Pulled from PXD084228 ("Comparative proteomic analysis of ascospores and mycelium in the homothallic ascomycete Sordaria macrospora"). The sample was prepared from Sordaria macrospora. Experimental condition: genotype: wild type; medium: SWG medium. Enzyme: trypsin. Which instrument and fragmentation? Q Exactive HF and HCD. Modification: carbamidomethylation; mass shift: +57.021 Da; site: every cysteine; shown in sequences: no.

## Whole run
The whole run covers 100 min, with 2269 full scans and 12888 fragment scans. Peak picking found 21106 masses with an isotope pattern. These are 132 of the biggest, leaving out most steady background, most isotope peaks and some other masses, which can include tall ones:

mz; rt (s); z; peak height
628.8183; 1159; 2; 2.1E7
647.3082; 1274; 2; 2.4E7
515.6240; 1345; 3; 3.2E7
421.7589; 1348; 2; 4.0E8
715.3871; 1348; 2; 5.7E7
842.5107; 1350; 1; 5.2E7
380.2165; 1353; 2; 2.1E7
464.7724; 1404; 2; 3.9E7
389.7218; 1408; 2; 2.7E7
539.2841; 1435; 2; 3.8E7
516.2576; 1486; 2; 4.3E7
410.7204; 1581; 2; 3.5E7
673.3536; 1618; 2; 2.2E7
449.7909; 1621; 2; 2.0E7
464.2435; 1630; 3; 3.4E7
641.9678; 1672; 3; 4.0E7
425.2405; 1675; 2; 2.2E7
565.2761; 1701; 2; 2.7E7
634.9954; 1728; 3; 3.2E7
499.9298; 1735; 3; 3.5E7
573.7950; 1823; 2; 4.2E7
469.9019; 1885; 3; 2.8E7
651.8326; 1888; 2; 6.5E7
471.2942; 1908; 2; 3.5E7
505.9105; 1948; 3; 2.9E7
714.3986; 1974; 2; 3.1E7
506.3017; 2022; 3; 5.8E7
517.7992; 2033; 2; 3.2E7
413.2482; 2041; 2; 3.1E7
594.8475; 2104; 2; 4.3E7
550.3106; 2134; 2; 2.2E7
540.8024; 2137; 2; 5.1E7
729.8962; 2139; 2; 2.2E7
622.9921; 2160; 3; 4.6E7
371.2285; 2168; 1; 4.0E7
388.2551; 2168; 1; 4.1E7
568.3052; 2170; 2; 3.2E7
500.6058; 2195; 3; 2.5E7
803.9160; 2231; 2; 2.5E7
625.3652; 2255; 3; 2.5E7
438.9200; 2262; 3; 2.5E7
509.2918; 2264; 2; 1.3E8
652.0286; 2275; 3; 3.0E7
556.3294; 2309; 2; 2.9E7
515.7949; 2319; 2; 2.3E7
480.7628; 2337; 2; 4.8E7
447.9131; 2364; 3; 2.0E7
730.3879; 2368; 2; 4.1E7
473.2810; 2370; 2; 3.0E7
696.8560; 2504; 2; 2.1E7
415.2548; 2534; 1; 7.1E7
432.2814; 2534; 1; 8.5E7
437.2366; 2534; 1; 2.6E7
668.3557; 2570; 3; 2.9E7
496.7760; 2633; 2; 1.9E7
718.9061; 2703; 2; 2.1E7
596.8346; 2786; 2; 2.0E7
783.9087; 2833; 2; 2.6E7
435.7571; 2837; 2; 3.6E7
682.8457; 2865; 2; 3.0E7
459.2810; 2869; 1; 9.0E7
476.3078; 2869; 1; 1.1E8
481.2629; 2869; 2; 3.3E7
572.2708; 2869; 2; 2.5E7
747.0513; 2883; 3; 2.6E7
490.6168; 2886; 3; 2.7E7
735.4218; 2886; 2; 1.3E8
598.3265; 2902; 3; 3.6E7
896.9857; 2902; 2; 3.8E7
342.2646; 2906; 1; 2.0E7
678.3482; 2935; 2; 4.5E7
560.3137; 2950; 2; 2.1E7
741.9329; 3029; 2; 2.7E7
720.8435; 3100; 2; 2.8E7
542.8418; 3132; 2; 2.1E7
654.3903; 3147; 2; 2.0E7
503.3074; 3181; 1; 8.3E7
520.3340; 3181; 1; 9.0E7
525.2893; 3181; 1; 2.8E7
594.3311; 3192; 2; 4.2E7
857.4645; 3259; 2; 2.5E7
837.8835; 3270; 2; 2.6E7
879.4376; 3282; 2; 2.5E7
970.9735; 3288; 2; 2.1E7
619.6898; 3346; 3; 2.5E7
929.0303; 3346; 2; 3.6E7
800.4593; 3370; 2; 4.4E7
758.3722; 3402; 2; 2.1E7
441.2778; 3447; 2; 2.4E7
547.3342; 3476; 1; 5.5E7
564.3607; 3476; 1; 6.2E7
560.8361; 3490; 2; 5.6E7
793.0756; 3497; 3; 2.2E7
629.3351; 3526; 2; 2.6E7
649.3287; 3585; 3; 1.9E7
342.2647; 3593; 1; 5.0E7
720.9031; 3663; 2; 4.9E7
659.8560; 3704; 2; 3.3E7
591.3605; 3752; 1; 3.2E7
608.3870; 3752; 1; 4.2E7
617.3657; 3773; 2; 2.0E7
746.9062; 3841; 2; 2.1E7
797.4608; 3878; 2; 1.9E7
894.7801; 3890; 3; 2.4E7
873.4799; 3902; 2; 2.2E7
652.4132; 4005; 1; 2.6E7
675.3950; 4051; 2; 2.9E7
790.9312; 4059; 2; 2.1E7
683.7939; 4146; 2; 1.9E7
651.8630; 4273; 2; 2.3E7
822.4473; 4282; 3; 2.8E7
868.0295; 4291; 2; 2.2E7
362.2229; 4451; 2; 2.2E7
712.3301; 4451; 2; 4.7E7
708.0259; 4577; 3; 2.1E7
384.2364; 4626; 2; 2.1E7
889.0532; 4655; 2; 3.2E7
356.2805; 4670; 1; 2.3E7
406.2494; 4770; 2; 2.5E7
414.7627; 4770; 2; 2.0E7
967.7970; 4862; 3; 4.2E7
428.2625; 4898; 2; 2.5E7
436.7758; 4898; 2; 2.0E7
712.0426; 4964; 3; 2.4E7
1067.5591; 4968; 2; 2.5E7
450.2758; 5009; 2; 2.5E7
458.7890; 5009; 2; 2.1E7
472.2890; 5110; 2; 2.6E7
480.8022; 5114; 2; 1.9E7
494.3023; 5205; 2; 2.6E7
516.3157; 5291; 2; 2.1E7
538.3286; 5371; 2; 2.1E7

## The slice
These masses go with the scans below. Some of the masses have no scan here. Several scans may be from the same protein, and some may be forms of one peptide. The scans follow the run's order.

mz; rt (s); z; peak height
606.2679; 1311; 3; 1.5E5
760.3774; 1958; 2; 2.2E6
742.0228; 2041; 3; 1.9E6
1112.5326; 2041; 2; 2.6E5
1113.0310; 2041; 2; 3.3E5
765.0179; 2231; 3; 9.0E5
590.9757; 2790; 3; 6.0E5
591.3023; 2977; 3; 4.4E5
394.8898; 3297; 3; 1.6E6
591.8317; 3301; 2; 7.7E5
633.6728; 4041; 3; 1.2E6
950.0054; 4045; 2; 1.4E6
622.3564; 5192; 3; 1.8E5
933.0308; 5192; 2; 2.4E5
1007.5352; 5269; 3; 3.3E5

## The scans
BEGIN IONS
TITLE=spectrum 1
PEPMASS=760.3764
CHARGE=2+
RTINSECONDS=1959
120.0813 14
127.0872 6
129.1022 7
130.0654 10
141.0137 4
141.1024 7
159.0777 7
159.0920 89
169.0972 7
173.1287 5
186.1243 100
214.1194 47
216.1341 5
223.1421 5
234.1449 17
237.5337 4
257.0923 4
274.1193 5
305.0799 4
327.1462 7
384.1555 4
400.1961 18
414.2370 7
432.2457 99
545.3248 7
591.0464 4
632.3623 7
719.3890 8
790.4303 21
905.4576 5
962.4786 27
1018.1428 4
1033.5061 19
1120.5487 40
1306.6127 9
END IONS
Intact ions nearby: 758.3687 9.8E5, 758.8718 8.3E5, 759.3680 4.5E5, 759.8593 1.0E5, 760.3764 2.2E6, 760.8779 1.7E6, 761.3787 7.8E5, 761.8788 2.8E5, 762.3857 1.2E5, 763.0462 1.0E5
Best candidate: NVWSAGDASSLPTSK (0.99)
Protein: FAD/NAD(P)-binding domain-containing protein (SMACR_07747, A0A8S8ZJ76)
Peak labels:
129.1022: y1-H2O
159.0777: internal SA
159.0920: imm W
186.1243: a2
214.1194: b2
216.1341: y2-H2O
234.1449: y2
274.1193: internal WS
400.1961: b3
414.2370: y4-H2O
432.2457: y4
545.3248: y5
632.3623: y6
719.3890: y7
790.4303: y8
905.4576: y9
962.4786: y10
1033.5061: y11
1120.5487: y12
1306.6127: y13

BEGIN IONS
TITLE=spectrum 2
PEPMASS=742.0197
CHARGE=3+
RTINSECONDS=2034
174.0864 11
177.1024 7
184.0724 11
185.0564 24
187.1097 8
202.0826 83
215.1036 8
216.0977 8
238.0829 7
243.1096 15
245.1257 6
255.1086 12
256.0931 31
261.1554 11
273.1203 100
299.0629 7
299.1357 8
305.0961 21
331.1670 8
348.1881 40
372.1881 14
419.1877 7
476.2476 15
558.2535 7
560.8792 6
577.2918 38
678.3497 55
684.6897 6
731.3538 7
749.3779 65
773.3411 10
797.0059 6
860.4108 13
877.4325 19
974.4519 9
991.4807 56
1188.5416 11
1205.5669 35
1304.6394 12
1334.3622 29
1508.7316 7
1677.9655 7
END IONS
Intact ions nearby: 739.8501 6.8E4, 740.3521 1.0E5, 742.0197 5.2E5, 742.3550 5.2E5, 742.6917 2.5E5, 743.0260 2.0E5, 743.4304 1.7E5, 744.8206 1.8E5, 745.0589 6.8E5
Best candidate: NSAVADSAGFVDVNQATTQSNK (0.99)
Protein: FAD/NAD(P)-binding domain-containing protein (SMACR_07747, A0A8S8ZJ76)
Peak labels:
174.0864: a2
184.0724: b2-H2O
185.0564: b2-NH3
187.1097: internal VD-CO
202.0826: b2
215.1036: internal VD
216.0977: internal QS
243.1096: internal NQ
245.1257: a3
255.1086: b3-H2O
256.0931: b3-NH3
261.1554: y2
273.1203: b3
331.1670: y3-NH3
348.1881: y3
372.1881: b4
476.2476: y4
558.2535: b6
577.2918: y5
678.3497: y6
749.3779: y7
773.3411: b9
860.4108: y8-NH3
877.4325: y8
974.4519: y9-NH3
991.4807: y9
1188.5416: y11-NH3
1205.5669: y11
1304.6394: y12
1508.7316: y14

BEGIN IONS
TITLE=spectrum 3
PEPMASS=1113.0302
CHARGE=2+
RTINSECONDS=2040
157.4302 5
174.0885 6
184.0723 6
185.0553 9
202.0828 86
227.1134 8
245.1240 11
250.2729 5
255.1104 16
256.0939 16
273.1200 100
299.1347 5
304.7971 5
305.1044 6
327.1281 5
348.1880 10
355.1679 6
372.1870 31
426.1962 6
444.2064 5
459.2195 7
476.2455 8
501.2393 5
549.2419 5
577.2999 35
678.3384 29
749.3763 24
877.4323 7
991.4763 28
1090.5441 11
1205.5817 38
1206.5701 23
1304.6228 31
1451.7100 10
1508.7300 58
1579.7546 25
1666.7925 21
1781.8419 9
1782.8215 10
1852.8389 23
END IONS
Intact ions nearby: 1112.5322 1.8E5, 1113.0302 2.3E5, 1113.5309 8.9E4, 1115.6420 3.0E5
Best candidate: NSAVADSAGFVDVNQATTQSNK picked at isotope +1 (0.99)
Protein: FAD/NAD(P)-binding domain-containing protein (SMACR_07747, A0A8S8ZJ76)
Peak labels:
174.0885: a2
184.0723: b2-H2O
185.0553: b2-NH3
202.0828: b2
245.1240: a3
255.1104: b3-H2O
256.0939: b3-NH3
273.1200: b3
348.1880: y3
355.1679: b4-NH3
372.1870: b4
426.1962: b5-NH3
459.2195: y4-NH3
476.2455: y4
577.2999: y5
678.3384: y6
749.3763: y7
877.4323: y8
991.4763: y9
1090.5441: y10
1205.5817: y11
1304.6228: y12
1451.7100: y13
1508.7300: y14
1579.7546: y15
1666.7925: y16
1781.8419: y17
1852.8389: y18

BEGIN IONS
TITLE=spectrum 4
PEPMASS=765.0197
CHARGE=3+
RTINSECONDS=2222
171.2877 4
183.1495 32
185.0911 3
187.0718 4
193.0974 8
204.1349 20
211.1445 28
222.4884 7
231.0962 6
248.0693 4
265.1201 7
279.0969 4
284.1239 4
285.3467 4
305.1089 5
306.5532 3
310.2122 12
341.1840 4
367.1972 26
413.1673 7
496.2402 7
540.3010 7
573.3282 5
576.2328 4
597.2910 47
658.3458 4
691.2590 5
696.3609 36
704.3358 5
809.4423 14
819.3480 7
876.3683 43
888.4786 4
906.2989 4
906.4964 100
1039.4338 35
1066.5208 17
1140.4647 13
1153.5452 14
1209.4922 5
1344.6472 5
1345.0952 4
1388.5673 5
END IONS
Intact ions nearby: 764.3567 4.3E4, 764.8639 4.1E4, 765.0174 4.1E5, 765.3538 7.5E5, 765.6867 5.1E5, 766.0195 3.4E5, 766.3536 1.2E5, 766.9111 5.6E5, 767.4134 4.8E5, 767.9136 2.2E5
Best candidate: KPDAEYDGYTSCPLVTEYGK (0.99)
Protein: FAD/NAD(P)-binding domain-containing protein (SMACR_07747, A0A8S8ZJ76)
Peak labels:
183.1495: internal PL-CO
187.0718: internal DA
204.1349: y2
211.1445: internal PL
231.0962: internal TE
248.0693: internal SC
265.1201: internal YT
279.0969: internal YD
284.1239: internal PDA
310.2122: internal PLV
341.1840: b3
367.1972: y3
413.1673: internal PDAE
496.2402: y4
540.3010: internal PLVTE
576.2328: internal PDAEY
597.2910: y5
691.2590: internal PDAEYD
696.3609: y6
704.3358: b6
809.4423: y7
819.3480: b7
876.3683: b8
888.4786: y8-H2O
906.4964: y8
1039.4338: b9
1066.5208: y9
1140.4647: b10
1153.5452: y10
1209.4922: b11-H2O

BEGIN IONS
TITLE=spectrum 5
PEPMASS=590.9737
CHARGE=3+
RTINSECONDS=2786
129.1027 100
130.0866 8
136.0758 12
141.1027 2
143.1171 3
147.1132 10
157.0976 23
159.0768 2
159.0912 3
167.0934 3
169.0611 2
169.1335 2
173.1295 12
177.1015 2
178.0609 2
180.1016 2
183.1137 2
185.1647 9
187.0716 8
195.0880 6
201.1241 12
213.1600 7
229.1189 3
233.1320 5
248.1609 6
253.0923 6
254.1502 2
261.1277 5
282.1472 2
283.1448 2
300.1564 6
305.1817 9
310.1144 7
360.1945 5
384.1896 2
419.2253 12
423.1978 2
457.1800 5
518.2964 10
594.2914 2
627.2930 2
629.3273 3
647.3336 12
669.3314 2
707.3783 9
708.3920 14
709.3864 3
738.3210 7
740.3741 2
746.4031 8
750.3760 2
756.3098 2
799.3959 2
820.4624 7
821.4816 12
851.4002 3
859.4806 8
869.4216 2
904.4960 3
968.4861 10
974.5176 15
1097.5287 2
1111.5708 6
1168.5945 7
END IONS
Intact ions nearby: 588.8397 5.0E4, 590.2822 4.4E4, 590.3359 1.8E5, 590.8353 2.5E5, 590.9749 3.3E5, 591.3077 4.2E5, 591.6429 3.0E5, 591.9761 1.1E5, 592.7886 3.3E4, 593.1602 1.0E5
Best candidate: GVEGLFGHDLVEVNGTK (0.99)
Protein: FAD/NAD(P)-binding domain-containing protein (SMACR_07747, A0A8S8ZJ76)
Peak labels:
129.1027: a2
130.0866: y1-NH3
147.1132: y1
157.0976: b2
159.0768: internal GT
167.0934: internal GH-CO
169.0611: internal EG-H2O
185.1647: internal LV-CO
187.0716: internal EG
195.0880: internal GH
201.1241: internal VE-CO
213.1600: internal LV
229.1189: internal VE
248.1609: y2
253.0923: internal HD
282.1472: internal EGL-H2O
300.1564: internal EGL
305.1817: y3
310.1144: internal GHD
419.2253: y4
423.1978: internal GHDL
457.1800: internal FGHD
518.2964: y5
629.3273: y6-H2O
647.3336: y6
746.4031: y7
799.3959: y15-NH3++
859.4806: y8
974.5176: y9
1111.5708: y10
1168.5945: y11

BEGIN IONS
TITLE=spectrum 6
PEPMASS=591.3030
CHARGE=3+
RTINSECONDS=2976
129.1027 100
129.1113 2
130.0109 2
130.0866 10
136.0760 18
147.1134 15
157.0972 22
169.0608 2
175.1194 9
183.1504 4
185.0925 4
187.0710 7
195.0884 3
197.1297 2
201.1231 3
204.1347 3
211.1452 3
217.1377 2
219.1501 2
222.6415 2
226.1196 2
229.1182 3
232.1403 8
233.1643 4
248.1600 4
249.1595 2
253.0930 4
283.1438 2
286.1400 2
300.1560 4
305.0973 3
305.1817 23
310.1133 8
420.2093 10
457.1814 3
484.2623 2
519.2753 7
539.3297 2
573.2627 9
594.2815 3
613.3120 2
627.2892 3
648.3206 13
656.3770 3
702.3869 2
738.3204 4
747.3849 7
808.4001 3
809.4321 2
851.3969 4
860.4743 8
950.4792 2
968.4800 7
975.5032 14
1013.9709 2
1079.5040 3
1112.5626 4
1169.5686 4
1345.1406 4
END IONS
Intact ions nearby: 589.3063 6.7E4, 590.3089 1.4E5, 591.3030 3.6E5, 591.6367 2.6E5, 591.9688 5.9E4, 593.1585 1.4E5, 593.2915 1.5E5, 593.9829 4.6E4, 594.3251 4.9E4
Compared with scan 5, the neutral mass is about 0.99 Da heavier. Shared peaks include scan 5's b2, y1, y2 and y3. Shifted by that mass: scan 5's y4 to 420.2093, y5 to 519.2753, y6 to 648.3206, y7 to 747.3849, y8 to 860.4743.
Best candidate: GVEGLFGHDLVEVN[+0.9840]GTK (0.99)
Protein: FAD/NAD(P)-binding domain-containing protein (SMACR_07747, A0A8S8ZJ76)
Peak labels:
129.1027: a2
130.0866: y1-NH3
147.1134: y1
157.0972: b2
169.0608: internal EG-H2O
187.0710: internal EG
195.0884: internal GH
201.1231: internal VE-CO
229.1182: internal VE
248.1600: y2
253.0930: internal HD
286.1400: b3
300.1560: internal EGL
305.1817: y3
310.1133: internal GHD
420.2093: y4
457.1814: internal FGHD
519.2753: y5
648.3206: y6
747.3849: y7
808.4001: y15++
860.4743: y8
975.5032: y9
1112.5626: y10
1169.5686: y11

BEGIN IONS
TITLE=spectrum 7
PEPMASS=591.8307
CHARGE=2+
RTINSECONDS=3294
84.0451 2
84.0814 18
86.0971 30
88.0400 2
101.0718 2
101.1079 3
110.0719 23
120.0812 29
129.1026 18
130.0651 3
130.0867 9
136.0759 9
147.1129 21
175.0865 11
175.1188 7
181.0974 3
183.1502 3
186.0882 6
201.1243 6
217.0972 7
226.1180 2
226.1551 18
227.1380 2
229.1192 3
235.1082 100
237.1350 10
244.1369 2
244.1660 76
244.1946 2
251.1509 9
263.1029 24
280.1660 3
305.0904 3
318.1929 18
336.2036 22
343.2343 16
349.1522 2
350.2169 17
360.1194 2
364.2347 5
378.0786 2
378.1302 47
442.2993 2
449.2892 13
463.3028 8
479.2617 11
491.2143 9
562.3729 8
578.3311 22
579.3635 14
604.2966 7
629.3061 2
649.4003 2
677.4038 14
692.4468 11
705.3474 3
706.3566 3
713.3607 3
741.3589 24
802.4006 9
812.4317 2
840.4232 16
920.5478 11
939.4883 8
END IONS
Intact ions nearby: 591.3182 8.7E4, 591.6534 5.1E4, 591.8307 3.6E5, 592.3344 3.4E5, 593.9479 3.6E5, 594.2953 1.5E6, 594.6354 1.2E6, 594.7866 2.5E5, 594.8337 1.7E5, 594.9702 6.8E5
Best candidate: DFDLLHVVPK (0.99)
Protein: FAD/NAD(P)-binding domain-containing protein (SMACR_07747, A0A8S8ZJ76)
Peak labels:
84.0814: imm K-NH3
86.0971: imm L/I
88.0400: a1
101.1079: imm K
110.0719: imm H
120.0812: imm F
129.1026: y1-H2O
130.0867: y1-NH3
147.1129: y1
201.1243: internal DL-CO
226.1551: y2-H2O
227.1380: y2-NH3
229.1192: internal DL
235.1082: a2
237.1350: internal HV
244.1660: y2
251.1509: internal LH
263.1029: b2
336.2036: internal HVV
343.2343: y3
350.2169: internal LHV
360.1194: b3-H2O
364.2347: internal LLH
378.1302: b3
442.2993: y4
449.2892: internal LHVV
463.3028: internal LLHV
479.2617: internal DLLH
491.2143: b4
579.3635: y5
604.2966: b5
692.4468: y6
713.3607: a6
741.3589: b6
812.4317: a7
840.4232: b7
920.5478: y8
939.4883: b8

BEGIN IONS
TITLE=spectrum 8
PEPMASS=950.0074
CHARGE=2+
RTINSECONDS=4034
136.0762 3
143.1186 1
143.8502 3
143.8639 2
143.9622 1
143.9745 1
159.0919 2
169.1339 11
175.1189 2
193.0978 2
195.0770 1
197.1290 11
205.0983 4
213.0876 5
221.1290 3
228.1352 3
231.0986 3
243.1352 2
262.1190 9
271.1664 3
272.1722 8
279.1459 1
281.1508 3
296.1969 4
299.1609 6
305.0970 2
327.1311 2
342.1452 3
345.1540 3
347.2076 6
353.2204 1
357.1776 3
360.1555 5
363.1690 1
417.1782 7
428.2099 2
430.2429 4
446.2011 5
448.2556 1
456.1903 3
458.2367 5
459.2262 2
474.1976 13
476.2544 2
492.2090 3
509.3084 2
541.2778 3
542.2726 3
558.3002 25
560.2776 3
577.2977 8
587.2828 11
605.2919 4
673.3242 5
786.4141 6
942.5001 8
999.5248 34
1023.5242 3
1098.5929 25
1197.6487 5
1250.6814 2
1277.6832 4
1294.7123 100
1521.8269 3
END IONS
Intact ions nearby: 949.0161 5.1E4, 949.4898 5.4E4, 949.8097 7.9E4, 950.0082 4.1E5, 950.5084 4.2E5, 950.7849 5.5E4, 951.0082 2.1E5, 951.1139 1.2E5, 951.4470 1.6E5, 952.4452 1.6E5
Best candidate: ETFGGLPVVGGVLDQGTPR (0.99)
Protein: FAD/NAD(P)-binding domain-containing protein (SMACR_07747, A0A8S8ZJ76)
Peak labels:
169.1339: internal PV-CO
175.1189: y1
197.1290: internal PV
205.0983: internal FG
213.0876: b2-H2O
228.1352: internal GGL
231.0986: b2
262.1190: internal FGG
272.1722: y2
296.1969: internal PVV
353.2204: internal PVVG
357.1776: internal LDQ
360.1555: b3-H2O
363.1690: internal TFGG
417.1782: b4-H2O
430.2429: y4
474.1976: b5-H2O
492.2090: b5
509.3084: internal PVVGGV
541.2778: y5-NH3
558.3002: y5
577.2977: a6
587.2828: b6-H2O
605.2919: b6
673.3242: y6
786.4141: y7
942.5001: y9
999.5248: y10
1098.5929: y11
1197.6487: y12
1277.6832: y13-NH3
1294.7123: y13
1521.8269: y16

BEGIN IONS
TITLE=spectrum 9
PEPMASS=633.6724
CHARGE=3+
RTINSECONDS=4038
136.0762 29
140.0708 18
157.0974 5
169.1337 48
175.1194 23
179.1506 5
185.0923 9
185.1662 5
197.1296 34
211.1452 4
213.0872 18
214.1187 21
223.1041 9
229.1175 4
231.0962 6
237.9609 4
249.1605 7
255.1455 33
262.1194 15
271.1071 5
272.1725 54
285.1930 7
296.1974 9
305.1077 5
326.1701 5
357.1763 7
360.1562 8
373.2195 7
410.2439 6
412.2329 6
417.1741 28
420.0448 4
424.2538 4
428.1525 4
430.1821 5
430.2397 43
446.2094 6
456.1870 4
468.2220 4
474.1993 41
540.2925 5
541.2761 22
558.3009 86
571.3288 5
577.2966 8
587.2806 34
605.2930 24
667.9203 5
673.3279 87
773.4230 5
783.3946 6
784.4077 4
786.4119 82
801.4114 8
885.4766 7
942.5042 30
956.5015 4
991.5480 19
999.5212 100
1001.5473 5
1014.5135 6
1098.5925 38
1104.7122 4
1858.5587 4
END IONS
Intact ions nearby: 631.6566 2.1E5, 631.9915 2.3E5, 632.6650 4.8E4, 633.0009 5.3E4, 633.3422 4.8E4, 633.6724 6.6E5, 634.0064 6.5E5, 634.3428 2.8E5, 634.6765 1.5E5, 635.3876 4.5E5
Same neutral mass as scan 8, at another charge and at about the same time. Shared peaks include scan 8's y2, y4, y5, y6, y7, y9, y10 and y11.
Best candidate: ETFGGLPVVGGVLDQGTPR (0.99)
Protein: FAD/NAD(P)-binding domain-containing protein (SMACR_07747, A0A8S8ZJ76)
Peak labels:
157.0974: internal VG
169.1337: internal PV-CO
175.1194: y1
197.1296: internal PV
211.1452: internal LP
213.0872: b2-H2O
214.1187: internal VGG
229.1175: internal LD
231.0962: b2
255.1455: y2-NH3
262.1194: internal FGG
272.1725: y2
296.1974: internal PVV
357.1763: internal LDQ
360.1562: b3-H2O
373.2195: y3
412.2329: y4-H2O
417.1741: b4-H2O
430.2397: y4
474.1993: b5-H2O
540.2925: y5-H2O
541.2761: y5-NH3
558.3009: y5
577.2966: a6
587.2806: b6-H2O
605.2930: b6
673.3279: y6
773.4230: a8
783.3946: b8-H2O
786.4119: y7
801.4114: b8
885.4766: y8
942.5042: y9
999.5212: y10
1014.5135: b11
1098.5925: y11

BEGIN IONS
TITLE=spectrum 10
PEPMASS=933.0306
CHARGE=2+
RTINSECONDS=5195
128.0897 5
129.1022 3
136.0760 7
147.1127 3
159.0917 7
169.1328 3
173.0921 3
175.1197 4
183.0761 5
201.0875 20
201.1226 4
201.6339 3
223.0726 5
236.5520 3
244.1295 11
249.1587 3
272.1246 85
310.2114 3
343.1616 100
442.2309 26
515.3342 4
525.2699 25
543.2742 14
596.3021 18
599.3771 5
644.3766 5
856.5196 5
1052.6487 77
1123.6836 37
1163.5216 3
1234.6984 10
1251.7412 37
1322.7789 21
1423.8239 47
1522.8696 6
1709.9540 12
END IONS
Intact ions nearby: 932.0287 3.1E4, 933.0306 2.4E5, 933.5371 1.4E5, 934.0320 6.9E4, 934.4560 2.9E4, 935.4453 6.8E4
Best candidate: [+27.9949]-TAAAVTAQAPVLVENLLR (0.90)
Protein: FAD/NAD(P)-binding domain-containing protein (SMACR_07747, A0A8S8ZJ76)
Peak labels:
173.0921: a2
175.1197: y1
183.0761: b2-H2O
201.0875: b2
201.1226: internal VT
244.1295: a3
272.1246: b3
310.2114: internal PVL
343.1616: b4
442.2309: b5
515.3342: y4
525.2699: b6-H2O
543.2742: b6
596.3021: b7-H2O
644.3766: y5
856.5196: y7
1052.6487: y9
1123.6836: y10
1251.7412: y11
1322.7789: y12
1423.8239: y13

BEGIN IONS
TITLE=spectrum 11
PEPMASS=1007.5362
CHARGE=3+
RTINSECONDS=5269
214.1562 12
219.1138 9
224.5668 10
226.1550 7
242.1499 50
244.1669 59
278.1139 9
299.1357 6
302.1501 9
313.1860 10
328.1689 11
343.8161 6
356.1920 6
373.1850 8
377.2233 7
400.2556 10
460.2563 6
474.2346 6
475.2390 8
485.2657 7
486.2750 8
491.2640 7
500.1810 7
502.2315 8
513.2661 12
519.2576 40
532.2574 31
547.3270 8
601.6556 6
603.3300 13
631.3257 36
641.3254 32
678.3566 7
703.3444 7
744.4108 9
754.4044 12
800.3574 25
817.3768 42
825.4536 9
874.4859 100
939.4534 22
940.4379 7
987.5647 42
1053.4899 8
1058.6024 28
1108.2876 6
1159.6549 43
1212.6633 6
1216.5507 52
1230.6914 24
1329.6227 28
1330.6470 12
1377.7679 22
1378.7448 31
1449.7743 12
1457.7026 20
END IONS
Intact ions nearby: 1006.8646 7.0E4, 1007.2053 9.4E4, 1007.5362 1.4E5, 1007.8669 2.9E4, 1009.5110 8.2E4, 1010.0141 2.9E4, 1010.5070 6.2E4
Best candidate: AGLYNPSNPSSGAIQIAFATALPVMFGVPK picked at isotope +2 (0.99)
Protein: FAD/NAD(P)-binding domain-containing protein (SMACR_07747, A0A8S8ZJ76)
Peak labels:
214.1562: a3
219.1138: internal AF
226.1550: y2-H2O
242.1499: b3
244.1669: y2
278.1139: internal YN
299.1357: internal NPS
313.1860: internal AIQ
328.1689: internal PVM
400.2556: y4
460.2563: internal QIAF
475.2390: internal PVMF
491.2640: a5
502.2315: b5-NH3
513.2661: internal PSSGAI
519.2576: b5
532.2574: internal PVMFG
547.3270: y5
631.3257: internal PVMFGV
678.3566: y6
703.3444: b7
800.3574: b8-NH3
817.3768: b8
874.4859: y8
987.5647: y9
1058.6024: y10
1159.6549: y11
1212.6633: y12-H2O
1216.5507: b13
1230.6914: y12
1329.6227: b14
1377.7679: y13
1457.7026: b15

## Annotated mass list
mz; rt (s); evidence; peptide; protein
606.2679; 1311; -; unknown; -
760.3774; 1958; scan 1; NVWSAGDASSLPTSK; FAD/NAD(P)-binding domain-containing protein (A0A8S8ZJ76)
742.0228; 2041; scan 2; NSAVADSAGFVDVNQATTQSNK; FAD/NAD(P)-binding domain-containing protein (A0A8S8ZJ76)
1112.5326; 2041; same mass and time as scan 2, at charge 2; NSAVADSAGFVDVNQATTQSNK; FAD/NAD(P)-binding domain-containing protein (A0A8S8ZJ76)
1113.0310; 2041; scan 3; NSAVADSAGFVDVNQATTQSNK picked at isotope +1; FAD/NAD(P)-binding domain-containing protein (A0A8S8ZJ76)
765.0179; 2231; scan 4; KPDAEYDGYTSCPLVTEYGK; FAD/NAD(P)-binding domain-containing protein (A0A8S8ZJ76)
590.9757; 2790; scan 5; GVEGLFGHDLVEVNGTK; FAD/NAD(P)-binding domain-containing protein (A0A8S8ZJ76)
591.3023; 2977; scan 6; GVEGLFGHDLVEVN[+0.9840]GTK; FAD/NAD(P)-binding domain-containing protein (A0A8S8ZJ76)
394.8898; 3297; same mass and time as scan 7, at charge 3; DFDLLHVVPK; FAD/NAD(P)-binding domain-containing protein (A0A8S8ZJ76)
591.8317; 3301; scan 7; DFDLLHVVPK; FAD/NAD(P)-binding domain-containing protein (A0A8S8ZJ76)
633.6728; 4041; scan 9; ETFGGLPVVGGVLDQGTPR; FAD/NAD(P)-binding domain-containing protein (A0A8S8ZJ76)
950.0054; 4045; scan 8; ETFGGLPVVGGVLDQGTPR; FAD/NAD(P)-binding domain-containing protein (A0A8S8ZJ76)
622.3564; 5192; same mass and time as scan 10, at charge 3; [+27.9949]-TAAAVTAQAPVLVENLLR; FAD/NAD(P)-binding domain-containing protein (A0A8S8ZJ76)
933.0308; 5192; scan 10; [+27.9949]-TAAAVTAQAPVLVENLLR; FAD/NAD(P)-binding domain-containing protein (A0A8S8ZJ76)
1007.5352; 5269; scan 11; AGLYNPSNPSSGAIQIAFATALPVMFGVPK picked at isotope +2; FAD/NAD(P)-binding domain-containing protein (A0A8S8ZJ76)

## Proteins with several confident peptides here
- Scans 1, 2, 3, 4, 5, 6, 7, 8, 9, 10 and 11: 8 peptides of FAD/NAD(P)-binding domain-containing protein (SMACR_07747, A0A8S8ZJ76). These scans cover residues 229-258, 271-287, 300-309, 318-339, 342-374, 380-399 and 413-431 of its 463 residues.